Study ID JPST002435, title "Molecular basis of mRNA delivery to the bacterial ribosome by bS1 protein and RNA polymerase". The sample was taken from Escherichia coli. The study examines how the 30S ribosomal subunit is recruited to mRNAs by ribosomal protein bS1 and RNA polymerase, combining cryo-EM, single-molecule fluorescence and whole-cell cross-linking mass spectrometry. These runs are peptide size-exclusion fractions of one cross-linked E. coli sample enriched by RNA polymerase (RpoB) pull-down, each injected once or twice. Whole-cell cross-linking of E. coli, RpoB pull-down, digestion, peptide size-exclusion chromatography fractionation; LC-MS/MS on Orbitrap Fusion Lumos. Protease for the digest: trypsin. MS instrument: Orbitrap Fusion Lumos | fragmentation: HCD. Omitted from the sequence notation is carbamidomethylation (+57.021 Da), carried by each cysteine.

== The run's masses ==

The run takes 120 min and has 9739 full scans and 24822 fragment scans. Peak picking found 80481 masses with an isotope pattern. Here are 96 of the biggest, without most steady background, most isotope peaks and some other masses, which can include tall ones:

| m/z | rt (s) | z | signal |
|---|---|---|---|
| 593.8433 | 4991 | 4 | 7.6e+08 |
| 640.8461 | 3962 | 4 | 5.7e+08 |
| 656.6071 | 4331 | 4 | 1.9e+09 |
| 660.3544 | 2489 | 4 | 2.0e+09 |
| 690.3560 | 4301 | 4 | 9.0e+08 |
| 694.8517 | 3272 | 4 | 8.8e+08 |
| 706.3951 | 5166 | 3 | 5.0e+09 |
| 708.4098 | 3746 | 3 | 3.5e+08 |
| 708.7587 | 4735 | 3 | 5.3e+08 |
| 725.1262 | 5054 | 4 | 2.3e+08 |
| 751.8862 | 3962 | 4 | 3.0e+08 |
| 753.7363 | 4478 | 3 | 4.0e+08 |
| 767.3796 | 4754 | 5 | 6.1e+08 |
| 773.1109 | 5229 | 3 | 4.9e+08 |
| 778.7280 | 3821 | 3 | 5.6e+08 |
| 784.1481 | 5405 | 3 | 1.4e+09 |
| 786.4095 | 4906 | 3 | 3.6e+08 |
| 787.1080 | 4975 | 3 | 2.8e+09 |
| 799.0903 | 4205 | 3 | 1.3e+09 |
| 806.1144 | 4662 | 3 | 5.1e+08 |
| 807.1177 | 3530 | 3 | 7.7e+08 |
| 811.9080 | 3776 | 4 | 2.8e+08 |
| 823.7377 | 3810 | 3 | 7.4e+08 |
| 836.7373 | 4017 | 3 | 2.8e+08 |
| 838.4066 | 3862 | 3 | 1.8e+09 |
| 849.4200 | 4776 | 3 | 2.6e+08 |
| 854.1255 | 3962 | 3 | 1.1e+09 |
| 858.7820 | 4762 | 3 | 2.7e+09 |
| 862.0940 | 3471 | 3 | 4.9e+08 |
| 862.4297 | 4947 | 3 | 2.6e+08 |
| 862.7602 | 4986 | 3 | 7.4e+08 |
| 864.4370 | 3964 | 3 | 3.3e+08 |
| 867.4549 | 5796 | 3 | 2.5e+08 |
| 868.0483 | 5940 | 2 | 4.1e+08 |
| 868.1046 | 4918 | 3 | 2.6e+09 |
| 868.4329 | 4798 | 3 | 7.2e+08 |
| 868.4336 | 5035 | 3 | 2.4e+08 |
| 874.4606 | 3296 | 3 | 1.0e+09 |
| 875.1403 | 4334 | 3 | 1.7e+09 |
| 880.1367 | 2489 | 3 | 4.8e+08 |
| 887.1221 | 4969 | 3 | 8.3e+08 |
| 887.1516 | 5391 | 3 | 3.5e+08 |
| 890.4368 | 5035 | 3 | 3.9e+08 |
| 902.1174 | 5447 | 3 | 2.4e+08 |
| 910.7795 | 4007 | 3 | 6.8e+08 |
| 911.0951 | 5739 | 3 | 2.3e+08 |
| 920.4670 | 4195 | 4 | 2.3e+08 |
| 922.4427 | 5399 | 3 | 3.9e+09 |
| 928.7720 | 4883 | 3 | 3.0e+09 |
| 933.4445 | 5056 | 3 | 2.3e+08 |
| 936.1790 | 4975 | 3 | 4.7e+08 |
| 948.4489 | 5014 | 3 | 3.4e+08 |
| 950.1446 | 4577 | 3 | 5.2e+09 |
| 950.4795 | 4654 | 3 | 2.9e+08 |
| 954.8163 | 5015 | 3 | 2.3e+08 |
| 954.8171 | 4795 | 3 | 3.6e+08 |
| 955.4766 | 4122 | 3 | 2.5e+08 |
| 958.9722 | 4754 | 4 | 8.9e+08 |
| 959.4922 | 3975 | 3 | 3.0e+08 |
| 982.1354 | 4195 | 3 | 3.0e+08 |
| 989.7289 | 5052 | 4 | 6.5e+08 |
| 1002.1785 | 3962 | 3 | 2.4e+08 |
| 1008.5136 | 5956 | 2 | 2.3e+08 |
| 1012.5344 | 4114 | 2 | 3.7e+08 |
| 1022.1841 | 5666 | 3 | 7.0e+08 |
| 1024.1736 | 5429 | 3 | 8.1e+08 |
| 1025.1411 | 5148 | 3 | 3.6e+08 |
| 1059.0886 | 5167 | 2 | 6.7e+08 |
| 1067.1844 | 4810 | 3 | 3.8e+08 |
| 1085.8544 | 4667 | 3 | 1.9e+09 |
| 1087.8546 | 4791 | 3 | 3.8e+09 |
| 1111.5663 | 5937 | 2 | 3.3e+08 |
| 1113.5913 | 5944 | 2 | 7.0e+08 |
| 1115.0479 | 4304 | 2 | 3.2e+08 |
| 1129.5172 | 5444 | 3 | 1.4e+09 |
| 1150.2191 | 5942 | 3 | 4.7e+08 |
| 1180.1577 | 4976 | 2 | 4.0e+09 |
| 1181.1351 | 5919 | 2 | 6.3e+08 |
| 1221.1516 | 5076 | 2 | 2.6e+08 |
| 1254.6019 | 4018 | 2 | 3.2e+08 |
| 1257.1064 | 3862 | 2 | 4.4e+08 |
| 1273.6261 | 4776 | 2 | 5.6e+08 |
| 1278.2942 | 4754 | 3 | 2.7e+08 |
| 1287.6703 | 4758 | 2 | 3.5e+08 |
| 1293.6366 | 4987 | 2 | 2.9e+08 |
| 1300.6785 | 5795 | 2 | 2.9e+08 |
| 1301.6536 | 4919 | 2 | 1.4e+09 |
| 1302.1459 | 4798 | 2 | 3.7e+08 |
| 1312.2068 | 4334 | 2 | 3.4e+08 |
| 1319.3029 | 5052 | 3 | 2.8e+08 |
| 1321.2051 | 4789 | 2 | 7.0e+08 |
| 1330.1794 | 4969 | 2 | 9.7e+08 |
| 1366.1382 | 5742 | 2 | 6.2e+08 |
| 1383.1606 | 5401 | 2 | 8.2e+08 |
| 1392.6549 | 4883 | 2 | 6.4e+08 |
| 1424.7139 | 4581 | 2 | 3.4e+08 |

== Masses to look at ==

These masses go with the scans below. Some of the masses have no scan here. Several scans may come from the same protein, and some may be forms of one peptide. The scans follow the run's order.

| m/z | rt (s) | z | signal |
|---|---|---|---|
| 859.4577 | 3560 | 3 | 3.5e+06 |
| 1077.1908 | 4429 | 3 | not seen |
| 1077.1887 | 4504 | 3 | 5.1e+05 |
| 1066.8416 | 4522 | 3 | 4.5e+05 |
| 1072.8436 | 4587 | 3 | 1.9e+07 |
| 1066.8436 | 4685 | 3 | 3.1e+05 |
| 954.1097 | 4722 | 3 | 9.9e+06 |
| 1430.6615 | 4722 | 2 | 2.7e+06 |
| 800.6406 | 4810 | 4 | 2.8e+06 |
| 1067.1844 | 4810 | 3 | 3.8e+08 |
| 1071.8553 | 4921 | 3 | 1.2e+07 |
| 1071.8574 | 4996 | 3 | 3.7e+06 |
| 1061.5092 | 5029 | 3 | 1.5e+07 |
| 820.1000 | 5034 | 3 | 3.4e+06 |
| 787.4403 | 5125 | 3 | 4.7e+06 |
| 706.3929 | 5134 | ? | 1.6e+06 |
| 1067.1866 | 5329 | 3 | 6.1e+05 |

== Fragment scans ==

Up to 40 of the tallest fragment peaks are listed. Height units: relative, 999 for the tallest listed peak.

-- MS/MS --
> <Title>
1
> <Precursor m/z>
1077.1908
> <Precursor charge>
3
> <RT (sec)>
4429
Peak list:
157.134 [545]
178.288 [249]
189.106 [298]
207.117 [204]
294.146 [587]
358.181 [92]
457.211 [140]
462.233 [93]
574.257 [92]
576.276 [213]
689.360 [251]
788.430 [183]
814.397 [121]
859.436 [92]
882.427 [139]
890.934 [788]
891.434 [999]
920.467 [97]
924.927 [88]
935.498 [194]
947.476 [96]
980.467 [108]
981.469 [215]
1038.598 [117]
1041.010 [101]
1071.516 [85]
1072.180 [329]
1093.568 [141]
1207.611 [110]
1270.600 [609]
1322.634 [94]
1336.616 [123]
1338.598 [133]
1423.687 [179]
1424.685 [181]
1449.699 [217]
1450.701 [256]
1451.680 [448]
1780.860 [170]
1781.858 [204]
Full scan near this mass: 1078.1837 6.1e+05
Peak labels:
mz,ion
358.181,internal PLM[+15.9949]
462.233,y4
574.257,internal PLM[+15.9949]TD
576.276,y5
689.360,y6
788.430,y7
882.427,y16-17(2+)
890.934,y16(2+)
891.434,y16(2+) M+1
935.498,y8
947.476,y17(2+)
1071.516,precursor-17(3+)
1093.568,y10
1207.611,y11
1322.634,y12
1336.616,b11
1423.687,y13
1424.685,y13 M+1
1449.699,b12
1450.701,b12 M+1
1780.860,y16
1781.858,y16 M+1
Sequence: DIKEQE[+14.0157]VYMGEIPLM[+15.9949]TDNGTFVINGTER (10%) or DIKE[+14.0157]QEVYMGEIPLM[+15.9949]TDNGTFVINGTER (10%) or DIKEQEVYMGE[+14.0157]IPLM[+15.9949]TDNGTFVINGTER (10%)
Positional isomers that this scan does not fully resolve.
From: DNA-directed RNA polymerase subunit beta (rpoB, P0A8V4), if the peptide is right

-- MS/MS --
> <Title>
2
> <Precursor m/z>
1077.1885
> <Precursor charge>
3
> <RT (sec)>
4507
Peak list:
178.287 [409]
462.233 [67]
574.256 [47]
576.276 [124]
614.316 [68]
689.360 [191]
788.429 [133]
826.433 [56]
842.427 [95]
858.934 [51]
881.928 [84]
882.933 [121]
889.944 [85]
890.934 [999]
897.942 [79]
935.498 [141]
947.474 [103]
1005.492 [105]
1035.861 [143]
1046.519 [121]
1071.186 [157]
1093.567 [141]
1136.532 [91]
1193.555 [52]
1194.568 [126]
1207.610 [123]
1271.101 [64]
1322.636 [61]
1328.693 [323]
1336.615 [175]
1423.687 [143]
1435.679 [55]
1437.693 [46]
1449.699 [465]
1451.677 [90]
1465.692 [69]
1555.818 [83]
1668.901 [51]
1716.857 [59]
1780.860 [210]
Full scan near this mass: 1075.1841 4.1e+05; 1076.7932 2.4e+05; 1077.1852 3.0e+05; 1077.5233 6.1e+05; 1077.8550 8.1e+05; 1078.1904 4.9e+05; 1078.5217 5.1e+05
Peak labels:
mz,ion
462.233,y4
574.256,internal PLM[+15.9949]TD
576.276,y5
614.316,b5
689.360,y6
788.429,y7
842.427,b7
858.934,y16-64(2+)
881.928,y16-18(2+)
890.934,y16(2+)
935.498,y8
947.474,y17(2+)
1005.492,b8
1071.186,precursor-18(3+)
1093.567,y10
1136.532,b9
1193.555,b10
1194.568,y21(2+)
1207.610,y11
1271.101,b22(2+)
1322.636,y12
1336.615,b11
1423.687,y13
1449.699,b12
1716.857,y16-64
1780.860,y16
Sequence: DIKEQEVYMGE[+14.0157]IPLM[+15.9949]TDNGTFVINGTER (85%)
From: DNA-directed RNA polymerase subunit beta (rpoB, P0A8V4)

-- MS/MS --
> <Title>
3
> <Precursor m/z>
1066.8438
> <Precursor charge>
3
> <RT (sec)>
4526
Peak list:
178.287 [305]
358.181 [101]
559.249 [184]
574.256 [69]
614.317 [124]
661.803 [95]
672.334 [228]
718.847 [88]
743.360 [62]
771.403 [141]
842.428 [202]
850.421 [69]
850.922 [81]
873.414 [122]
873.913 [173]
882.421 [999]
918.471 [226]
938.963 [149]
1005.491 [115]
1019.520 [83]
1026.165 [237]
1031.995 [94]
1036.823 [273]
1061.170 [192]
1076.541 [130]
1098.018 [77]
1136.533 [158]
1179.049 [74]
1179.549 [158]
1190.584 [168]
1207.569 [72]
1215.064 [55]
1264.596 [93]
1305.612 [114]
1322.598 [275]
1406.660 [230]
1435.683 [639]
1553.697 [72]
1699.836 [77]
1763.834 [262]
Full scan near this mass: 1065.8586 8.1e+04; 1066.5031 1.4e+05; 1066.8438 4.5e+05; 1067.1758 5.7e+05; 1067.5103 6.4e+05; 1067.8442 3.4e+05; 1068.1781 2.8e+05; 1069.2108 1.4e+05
Against scan 2, this peptide measures about 31.03 Da lighter. Recurring here: scan 2's b5, b7, b8 and b9. Shifted by that mass, divided by the ion's charge: that scan's y21(2+) to 1179.049.
Peak labels:
mz,ion
358.181,internal PLM[+15.9949]
559.249,y5
574.256,internal PLM[+15.9949]TD
614.317,b5
661.803,b11(2+)
672.334,y6
743.360,b6
771.403,y7
842.428,b7
850.421,y16-64(2+)
850.922,y16-64(2+) M+1
873.414,y16-18(2+)
873.913,y16-17(2+)
882.421,y16(2+)
918.471,y8
938.963,y17(2+)
1005.491,b8
1019.520,y9
1031.995,y19(2+)
1061.170,precursor-17(3+)
1076.541,y10
1136.533,b9
1179.049,y21(2+)
1179.549,y21(2+) M+1
1190.584,y11
1305.612,y12
1322.598,b11
1406.660,y13
1435.683,b12
1553.697,y14
1699.836,y16-64
1763.834,y16
Sequence: DIKEQEVYMGEIPLM[+15.9949]TDNGTFVIN[-17.0265]GTER (70%)
From: DNA-directed RNA polymerase subunit beta (rpoB, P0A8V4), if the peptide is right

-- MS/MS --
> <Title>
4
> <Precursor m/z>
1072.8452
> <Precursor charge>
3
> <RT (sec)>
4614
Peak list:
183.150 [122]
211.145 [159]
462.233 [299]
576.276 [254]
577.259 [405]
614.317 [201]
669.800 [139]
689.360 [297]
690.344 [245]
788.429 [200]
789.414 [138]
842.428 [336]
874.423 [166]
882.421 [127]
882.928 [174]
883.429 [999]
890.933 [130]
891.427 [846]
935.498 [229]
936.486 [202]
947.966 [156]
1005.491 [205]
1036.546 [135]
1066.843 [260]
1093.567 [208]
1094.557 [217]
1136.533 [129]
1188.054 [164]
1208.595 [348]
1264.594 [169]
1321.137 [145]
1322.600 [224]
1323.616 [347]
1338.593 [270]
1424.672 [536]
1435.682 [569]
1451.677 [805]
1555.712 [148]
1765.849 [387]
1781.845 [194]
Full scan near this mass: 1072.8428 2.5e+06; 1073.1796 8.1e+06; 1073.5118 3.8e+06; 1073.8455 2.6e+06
Relative to scan 2, this peptide measures about 13.03 Da lighter. Recurring here: that scan's b7, b8, y4, y5, y6, y7, y8 and y10. Moved by the same mass, divided by the ion's charge: that scan's b22(2+) to 1264.594, y21(2+) to 1188.054.
Peak labels:
mz,ion
183.150,internal IP-28
211.145,internal IP
462.233,y4
576.276,y5
614.317,b5
669.800,b11(2+)
689.360,y6
788.429,y7
842.428,b7
874.423,y16-18(2+)
883.429,y16(2+)
935.498,y8
1005.491,b8
1036.546,y9
1066.843,precursor-18(3+)
1093.567,y10
1188.054,y21(2+)
1208.595,y11
1264.594,b22(2+)
1321.137,b23(2+)
1323.616,y12
1338.593,b11
1424.672,y13
1451.677,b12
1555.712,y14
1765.849,y16
Sequence: DIKEQEVYM[+15.9949]GEIPLMTDN[+0.9840]GTFVINGTER (95%)
From: DNA-directed RNA polymerase subunit beta (rpoB, P0A8V4)

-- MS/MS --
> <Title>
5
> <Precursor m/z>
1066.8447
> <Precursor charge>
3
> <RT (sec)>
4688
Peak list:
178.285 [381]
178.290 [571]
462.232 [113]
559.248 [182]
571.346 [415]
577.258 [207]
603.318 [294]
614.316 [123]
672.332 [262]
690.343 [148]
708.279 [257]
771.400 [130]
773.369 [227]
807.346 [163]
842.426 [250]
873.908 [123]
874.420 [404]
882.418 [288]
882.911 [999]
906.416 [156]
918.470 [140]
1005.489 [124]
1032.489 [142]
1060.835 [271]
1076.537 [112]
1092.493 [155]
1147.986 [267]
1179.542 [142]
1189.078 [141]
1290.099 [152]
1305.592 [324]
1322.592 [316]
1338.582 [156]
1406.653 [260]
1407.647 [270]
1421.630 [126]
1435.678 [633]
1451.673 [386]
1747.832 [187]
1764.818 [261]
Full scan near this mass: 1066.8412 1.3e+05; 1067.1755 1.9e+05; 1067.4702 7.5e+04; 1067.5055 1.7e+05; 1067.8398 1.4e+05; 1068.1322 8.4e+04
Relative to scan 4, the neutral mass is about 18.00 Da lighter. The peaks in common include scan 4's b5, b7, b8, b11, b12 and y4. Shifted by that mass, divided by the ion's charge: that scan's y13 to 1406.653, y16 to 1747.832, y16(2+) to 874.420.
Peak labels:
mz,ion
462.232,y4
559.248,y5
614.316,b5
672.332,y6
771.400,y7
842.426,b7
874.420,y16(2+)
918.470,y8
1005.489,b8
1060.835,precursor-18(3+)
1076.537,y10
1338.582,b11
1406.653,y13
1407.647,y13 M+1
1451.673,b12
1747.832,y16
Sequence: DIKEQEVYM[+15.9949]GEIPLMTDNGTFVIN[-17.0265]GTER (65%) or DIKEQEVYMGEIPLM[+15.9949]TDNGTFVIN[-17.0265]GTER (10%)
Positional isomers that this scan does not fully resolve.
From: DNA-directed RNA polymerase subunit beta (rpoB, P0A8V4), if the peptide is right

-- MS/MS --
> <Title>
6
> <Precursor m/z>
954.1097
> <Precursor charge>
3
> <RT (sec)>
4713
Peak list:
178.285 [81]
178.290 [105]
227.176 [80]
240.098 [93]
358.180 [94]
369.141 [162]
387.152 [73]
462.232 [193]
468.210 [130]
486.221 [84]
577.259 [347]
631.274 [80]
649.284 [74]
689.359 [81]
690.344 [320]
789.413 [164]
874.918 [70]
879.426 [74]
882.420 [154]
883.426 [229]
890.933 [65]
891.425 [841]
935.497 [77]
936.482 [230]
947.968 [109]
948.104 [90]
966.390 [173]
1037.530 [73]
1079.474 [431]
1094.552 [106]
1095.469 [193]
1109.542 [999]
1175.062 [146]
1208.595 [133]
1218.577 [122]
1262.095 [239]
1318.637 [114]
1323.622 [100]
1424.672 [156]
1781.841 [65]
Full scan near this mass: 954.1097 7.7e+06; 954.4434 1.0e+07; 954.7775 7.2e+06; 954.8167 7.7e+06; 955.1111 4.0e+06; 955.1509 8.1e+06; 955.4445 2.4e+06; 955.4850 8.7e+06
Compared with scan 4, this peptide measures about 356.21 Da lighter. Shared peaks include scan 4's y4, y11, y12 and y13. Shifted by that mass: that scan's b7 to 486.221 (b4 here), b8 to 649.284 (b5 here).
Peak labels:
mz,ion
240.098,b2-18
358.180,internal PLM[+15.9949]
369.141,b3-18
387.152,b3
462.232,y4
468.210,b4-18
486.221,b4
577.259,y5
631.274,b5-18
649.284,b5
690.344,y6
789.413,y7
882.420,y16-18(2+)
891.425,y16(2+)
936.482,y8
947.968,y17(2+)
948.104,precursor-18(3+)
966.390,b8
1037.530,y9
1079.474,b9
1094.552,y10
1208.595,y11
1323.622,y12
1424.672,y13
1781.841,y16
Sequence: EQEVYMGEIPLM[+15.9949]TDNGTFVIN[+0.9840]GTER (99%)
From: DNA-directed RNA polymerase subunit beta (rpoB, P0A8V4)

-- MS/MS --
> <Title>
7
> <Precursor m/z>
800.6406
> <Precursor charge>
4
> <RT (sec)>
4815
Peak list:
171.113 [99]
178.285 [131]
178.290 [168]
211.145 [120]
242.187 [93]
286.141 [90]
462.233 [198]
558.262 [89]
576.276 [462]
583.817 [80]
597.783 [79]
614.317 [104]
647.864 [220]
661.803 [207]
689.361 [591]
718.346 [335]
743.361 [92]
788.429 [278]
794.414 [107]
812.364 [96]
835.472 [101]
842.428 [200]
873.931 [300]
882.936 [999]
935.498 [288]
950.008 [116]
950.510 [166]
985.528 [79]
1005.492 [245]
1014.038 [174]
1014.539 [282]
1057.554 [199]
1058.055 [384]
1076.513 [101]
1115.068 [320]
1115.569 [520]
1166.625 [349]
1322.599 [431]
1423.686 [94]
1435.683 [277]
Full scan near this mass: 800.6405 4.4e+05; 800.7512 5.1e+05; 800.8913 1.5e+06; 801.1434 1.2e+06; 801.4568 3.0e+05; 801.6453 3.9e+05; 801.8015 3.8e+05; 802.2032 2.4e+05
Compared with scan 4, the neutral mass is about 16.98 Da lighter. Recurring here: that scan's b5, b7, b8, y4, y5, y6, y7 and y8.
Peak labels:
mz,ion
211.145,internal IP
242.187,internal IK
462.233,y4
558.262,y5-18
576.276,y5
614.317,b5
661.803,b11(2+)
689.361,y6
718.346,b12(2+)
743.361,b6
788.429,y7
842.428,b7
873.931,y16-18(2+)
882.936,y16(2+)
935.498,y8
1005.492,b8
1322.599,b11
1423.686,y13
1435.683,b12
Sequence: DIKEQEVYMGEIPLMTDNGTFVINGTER (90%)
From: DNA-directed RNA polymerase subunit beta (rpoB, P0A8V4)

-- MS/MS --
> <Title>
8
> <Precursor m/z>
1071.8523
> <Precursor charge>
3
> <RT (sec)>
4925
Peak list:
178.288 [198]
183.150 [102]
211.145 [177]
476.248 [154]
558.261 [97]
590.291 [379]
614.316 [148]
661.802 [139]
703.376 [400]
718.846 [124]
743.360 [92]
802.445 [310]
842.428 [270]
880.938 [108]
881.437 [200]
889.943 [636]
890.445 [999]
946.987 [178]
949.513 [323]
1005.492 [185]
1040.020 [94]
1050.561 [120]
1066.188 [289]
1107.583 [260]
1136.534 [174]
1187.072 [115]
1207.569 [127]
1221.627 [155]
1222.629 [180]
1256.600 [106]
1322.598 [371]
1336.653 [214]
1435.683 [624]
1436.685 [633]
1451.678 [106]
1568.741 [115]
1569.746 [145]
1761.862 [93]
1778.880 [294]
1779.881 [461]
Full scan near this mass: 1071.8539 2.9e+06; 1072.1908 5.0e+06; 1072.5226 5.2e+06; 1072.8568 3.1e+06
Relative to scan 7, this peptide measures about 14.00 Da heavier. Recurring here: that scan's b5, b6, b7, b8, b11, b11(2+) and b12. Shifted by that mass, divided by the ion's charge: that scan's y5 to 590.291, y6 to 703.376, y7 to 802.445, y8 to 949.513, y16(2+) to 889.943.
Peak labels:
mz,ion
183.150,internal IP-28
211.145,internal IP
476.248,y4
558.261,internal PLMTD
590.291,y5
614.316,b5
661.802,b11(2+)
703.376,y6
743.360,b6
802.445,y7
842.428,b7
880.938,y16-18(2+)
881.437,y16-17(2+)
889.943,y16(2+)
890.445,y16(2+) M+1
949.513,y8
1005.492,b8
1050.561,y9
1066.188,precursor-17(3+)
1107.583,y10
1136.534,b9
1221.627,y11
1222.629,y11 M+1
1322.598,b11
1336.653,y12
1435.683,b12
1436.685,b12 M+1
1568.741,y14
1569.746,y14 M+1
1761.862,y16-17
1778.880,y16
1779.881,y16 M+1
Sequence: DIKEQEVYMGEIPLMTDNGTFVINGTE[+14.0157]R (80%)
From: DNA-directed RNA polymerase subunit beta (rpoB, P0A8V4), if the peptide is right

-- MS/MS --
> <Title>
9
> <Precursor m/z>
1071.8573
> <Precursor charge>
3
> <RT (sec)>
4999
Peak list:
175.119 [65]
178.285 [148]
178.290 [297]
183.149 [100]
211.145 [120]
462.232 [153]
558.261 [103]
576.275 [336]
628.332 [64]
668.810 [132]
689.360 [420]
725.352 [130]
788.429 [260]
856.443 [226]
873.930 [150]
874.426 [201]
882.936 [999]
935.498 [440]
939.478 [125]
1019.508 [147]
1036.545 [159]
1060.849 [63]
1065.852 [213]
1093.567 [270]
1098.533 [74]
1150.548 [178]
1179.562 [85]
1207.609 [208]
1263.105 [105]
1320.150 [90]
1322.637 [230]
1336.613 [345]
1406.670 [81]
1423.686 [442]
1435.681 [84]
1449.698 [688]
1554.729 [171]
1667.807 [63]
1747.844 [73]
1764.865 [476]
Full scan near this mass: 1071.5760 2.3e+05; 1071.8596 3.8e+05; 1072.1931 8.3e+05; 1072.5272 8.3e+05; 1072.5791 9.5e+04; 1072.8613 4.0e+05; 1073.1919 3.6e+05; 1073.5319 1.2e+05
Relative to scan 7, the neutral mass is about 14.02 Da heavier. Shared peaks include scan 7's y4, y5, y6, y7, y8, y13 and y16(2+). Moved by the same mass, divided by the ion's charge: that scan's b5 to 628.332, b7 to 856.443, b8 to 1019.508, b11 to 1336.613, b11(2+) to 668.810.
Peak labels:
mz,ion
175.119,y1
183.149,internal IP-28
211.145,internal IP
462.232,y4
558.261,y5-18
576.275,y5
628.332,b5
668.810,b11(2+)
689.360,y6
725.352,b12(2+)
788.429,y7
856.443,b7
873.930,y16-18(2+)
874.426,y16-17(2+)
882.936,y16(2+)
935.498,y8
939.478,y17(2+)
1019.508,b8
1036.545,y9
1065.852,precursor-18(3+)
1093.567,y10
1150.548,b9
1179.562,y21(2+)
1207.609,y11
1263.105,b22(2+)
1322.637,y12
1336.613,b11
1406.670,y13-17
1423.686,y13
1449.698,b12
1554.729,y14
1667.807,y15
1747.844,y16-17
1764.865,y16
Sequence: DIKE[+14.0157]QEVYMGEIPLMTDNGTFVINGTER (55%) or D[+14.0157]IKEQEVYMGEIPLMTDNGTFVINGTER (25%) or DIK[+14.0157]EQEVYMGEIPLMTDNGTFVINGTER (5%)
Positional isomers that this scan does not fully resolve.
From: DNA-directed RNA polymerase subunit beta (rpoB, P0A8V4)

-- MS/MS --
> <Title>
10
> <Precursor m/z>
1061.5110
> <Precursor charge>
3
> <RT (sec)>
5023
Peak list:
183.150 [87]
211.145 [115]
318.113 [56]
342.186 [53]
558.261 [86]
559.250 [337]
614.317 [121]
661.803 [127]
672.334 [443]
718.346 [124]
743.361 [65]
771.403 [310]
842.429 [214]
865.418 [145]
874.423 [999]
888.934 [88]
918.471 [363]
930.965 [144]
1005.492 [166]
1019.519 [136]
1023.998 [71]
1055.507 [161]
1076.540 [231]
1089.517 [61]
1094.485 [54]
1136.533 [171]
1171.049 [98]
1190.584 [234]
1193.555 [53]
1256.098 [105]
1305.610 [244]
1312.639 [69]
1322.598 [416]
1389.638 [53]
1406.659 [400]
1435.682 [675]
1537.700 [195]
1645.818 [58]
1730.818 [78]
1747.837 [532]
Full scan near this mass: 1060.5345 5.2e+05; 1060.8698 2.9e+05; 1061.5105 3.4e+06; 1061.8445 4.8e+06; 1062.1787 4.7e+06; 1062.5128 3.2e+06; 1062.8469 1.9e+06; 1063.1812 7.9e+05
Relative to scan 7, the neutral mass is about 17.02 Da lighter. Shared peaks include that scan's b5, b6, b7, b8, b11, b11(2+), b12 and b12(2+). Moved by the same mass: that scan's y5 to 559.250, y6 to 672.334, y7 to 771.403, y8 to 918.471, y13 to 1406.659.
Peak labels:
mz,ion
183.150,internal IP-28
211.145,internal IP
318.113,internal MGE
342.186,internal PLM
558.261,internal PLMTD
559.250,y5
614.317,b5
661.803,b11(2+)
672.334,y6
718.346,b12(2+)
743.361,b6
771.403,y7
842.429,b7
865.418,y16-18(2+)
874.423,y16(2+)
888.934,b15(2+)
918.471,y8
930.965,y17(2+)
1005.492,b8
1019.519,y9
1023.998,y19(2+)
1055.507,precursor-18(3+)
1076.540,y10
1089.517,y20(2+)
1136.533,b9
1171.049,y21(2+)
1190.584,y11
1193.555,b10
1256.098,b22(2+)
1305.610,y12
1312.639,b23(2+)
1322.598,b11
1406.659,y13
1435.682,b12
1537.700,y14
1645.818,b14
1730.818,y16-17
1747.837,y16
Sequence: DIKEQEVYMGEIPLMTDNGTFVIN[-17.0265]GTER (65%)
From: DNA-directed RNA polymerase subunit beta (rpoB, P0A8V4), if the peptide is right

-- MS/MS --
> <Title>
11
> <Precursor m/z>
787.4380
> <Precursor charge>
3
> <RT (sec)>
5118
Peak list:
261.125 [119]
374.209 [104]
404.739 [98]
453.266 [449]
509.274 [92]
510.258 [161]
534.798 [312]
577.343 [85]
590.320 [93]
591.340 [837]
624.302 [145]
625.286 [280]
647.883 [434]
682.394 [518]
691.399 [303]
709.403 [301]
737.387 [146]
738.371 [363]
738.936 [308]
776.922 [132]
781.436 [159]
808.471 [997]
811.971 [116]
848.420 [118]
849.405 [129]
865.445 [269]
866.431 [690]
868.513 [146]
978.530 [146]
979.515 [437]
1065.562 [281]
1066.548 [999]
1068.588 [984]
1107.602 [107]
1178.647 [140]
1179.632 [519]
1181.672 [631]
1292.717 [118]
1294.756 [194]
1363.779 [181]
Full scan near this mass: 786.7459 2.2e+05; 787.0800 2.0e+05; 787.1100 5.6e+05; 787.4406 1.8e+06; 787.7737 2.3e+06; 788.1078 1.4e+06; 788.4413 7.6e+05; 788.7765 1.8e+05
Peak labels:
mz,ion
261.125,internal PY
374.209,internal PYL
404.739,b7(2+)
453.266,b8(2+)
510.258,y4
534.798,b9(2+)
577.343,b5-17
590.320,y10(2+)
591.340,b10(2+)
625.286,y5
647.883,b11(2+)
682.394,b12-18(2+)
691.399,b12(2+)
709.403,b6
738.371,y6
738.936,b13-18(2+)
776.922,y13(2+)
781.436,precursor-18(3+)
808.471,b7
811.971,b14(2+)
848.420,y7-18
849.405,y7-17
866.431,y7
868.513,b15(2+)
979.515,y8
1066.548,y9
1068.588,b9
1107.602,b19(2+)
1179.632,y10
1181.672,b10
1292.717,y11
1294.756,b11
1363.779,b12-18
Sequence: RPQVLDVPYLLSIQLDSFQ[+0.9840]K (95%)
From: DNA-directed RNA polymerase subunit beta (rpoB, P0A8V4)

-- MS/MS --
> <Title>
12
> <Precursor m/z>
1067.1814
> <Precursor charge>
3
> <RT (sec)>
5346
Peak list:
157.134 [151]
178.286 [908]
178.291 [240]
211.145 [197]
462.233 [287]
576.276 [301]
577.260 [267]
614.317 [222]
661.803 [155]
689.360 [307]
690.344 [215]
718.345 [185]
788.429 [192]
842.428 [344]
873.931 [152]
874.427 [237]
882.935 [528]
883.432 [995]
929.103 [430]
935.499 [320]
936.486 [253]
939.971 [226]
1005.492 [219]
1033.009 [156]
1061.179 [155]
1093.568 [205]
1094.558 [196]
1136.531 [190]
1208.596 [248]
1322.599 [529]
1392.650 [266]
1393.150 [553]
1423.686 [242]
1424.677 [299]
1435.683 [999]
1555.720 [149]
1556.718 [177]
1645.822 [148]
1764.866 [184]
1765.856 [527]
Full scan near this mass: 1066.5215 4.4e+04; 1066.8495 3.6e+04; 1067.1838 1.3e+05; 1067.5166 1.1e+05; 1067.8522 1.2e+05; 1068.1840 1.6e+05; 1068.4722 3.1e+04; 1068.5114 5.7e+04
The same neutral mass as scan 7, in a different charge state, but 9 min later. Shared peaks include scan 7's b12(2+), y4, y5, y6, y7, y8, y13 and y16(2+).
Peak labels:
mz,ion
211.145,internal IP
462.233,y4
576.276,y5
614.317,b5
661.803,b11(2+)
689.360,y6
718.345,b12(2+)
788.429,y7
842.428,b7
873.931,y16-18(2+)
874.427,y16-17(2+)
882.935,y16(2+)
883.432,y16(2+) M+1
935.499,y8
1005.492,b8
1061.179,precursor-18(3+)
1093.568,y10
1136.531,b9
1322.599,b11
1423.686,y13
1424.677,y13 M+1
1435.683,b12
1645.822,b14
1764.866,y16
Sequence: DIKEQEVYMGEIPLMTDNGTFVINGTER (98%)
From: DNA-directed RNA polymerase subunit beta (rpoB, P0A8V4)

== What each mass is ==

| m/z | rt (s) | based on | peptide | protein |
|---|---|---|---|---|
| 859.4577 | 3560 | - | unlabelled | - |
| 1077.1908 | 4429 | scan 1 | DIKEQE[+14.0157]VYMGEIPLM[+15.9949]TDNGTFVINGTER (only a guess) | rpoB, if the peptide is right |
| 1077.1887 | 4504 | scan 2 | DIKEQEVYMGE[+14.0157]IPLM[+15.9949]TDNGTFVINGTER | rpoB |
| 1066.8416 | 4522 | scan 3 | DIKEQEVYMGEIPLM[+15.9949]TDNGTFVIN[-17.0265]GTER (uncertain) | rpoB, if the peptide is right |
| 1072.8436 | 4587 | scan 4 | DIKEQEVYM[+15.9949]GEIPLMTDN[+0.9840]GTFVINGTER | rpoB |
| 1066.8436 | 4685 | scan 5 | DIKEQEVYM[+15.9949]GEIPLMTDNGTFVIN[-17.0265]GTER (uncertain) | rpoB, if the peptide is right |
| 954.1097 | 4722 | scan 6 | EQEVYMGEIPLM[+15.9949]TDNGTFVIN[+0.9840]GTER | rpoB |
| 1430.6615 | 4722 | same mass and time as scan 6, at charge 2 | EQEVYMGEIPLM[+15.9949]TDNGTFVIN[+0.9840]GTER | rpoB |
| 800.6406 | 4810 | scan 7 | DIKEQEVYMGEIPLMTDNGTFVINGTER | rpoB |
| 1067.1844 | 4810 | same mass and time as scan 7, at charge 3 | DIKEQEVYMGEIPLMTDNGTFVINGTER | rpoB |
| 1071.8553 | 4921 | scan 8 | DIKEQEVYMGEIPLMTDNGTFVINGTE[+14.0157]R (uncertain) | rpoB, if the peptide is right |
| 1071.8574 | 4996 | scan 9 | DIKE[+14.0157]QEVYMGEIPLMTDNGTFVINGTER (site uncertain) | rpoB |
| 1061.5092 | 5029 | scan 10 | DIKEQEVYMGEIPLMTDNGTFVIN[-17.0265]GTER (uncertain) | rpoB, if the peptide is right |
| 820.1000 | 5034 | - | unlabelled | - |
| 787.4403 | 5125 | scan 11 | RPQVLDVPYLLSIQLDSFQ[+0.9840]K | rpoB |
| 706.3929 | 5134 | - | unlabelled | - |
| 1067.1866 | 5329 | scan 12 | DIKEQEVYMGEIPLMTDNGTFVINGTER | rpoB |

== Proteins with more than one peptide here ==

- Scans 2, 4, 6, 7, 9, 11 and 12: 3 peptides of DNA-directed RNA polymerase subunit beta (rpoB, P0A8V4). These scans cover residues 18-37 and 116-143 of its 1342 residues. Scans 1, 3, 5, 8 and 10 may belong here too.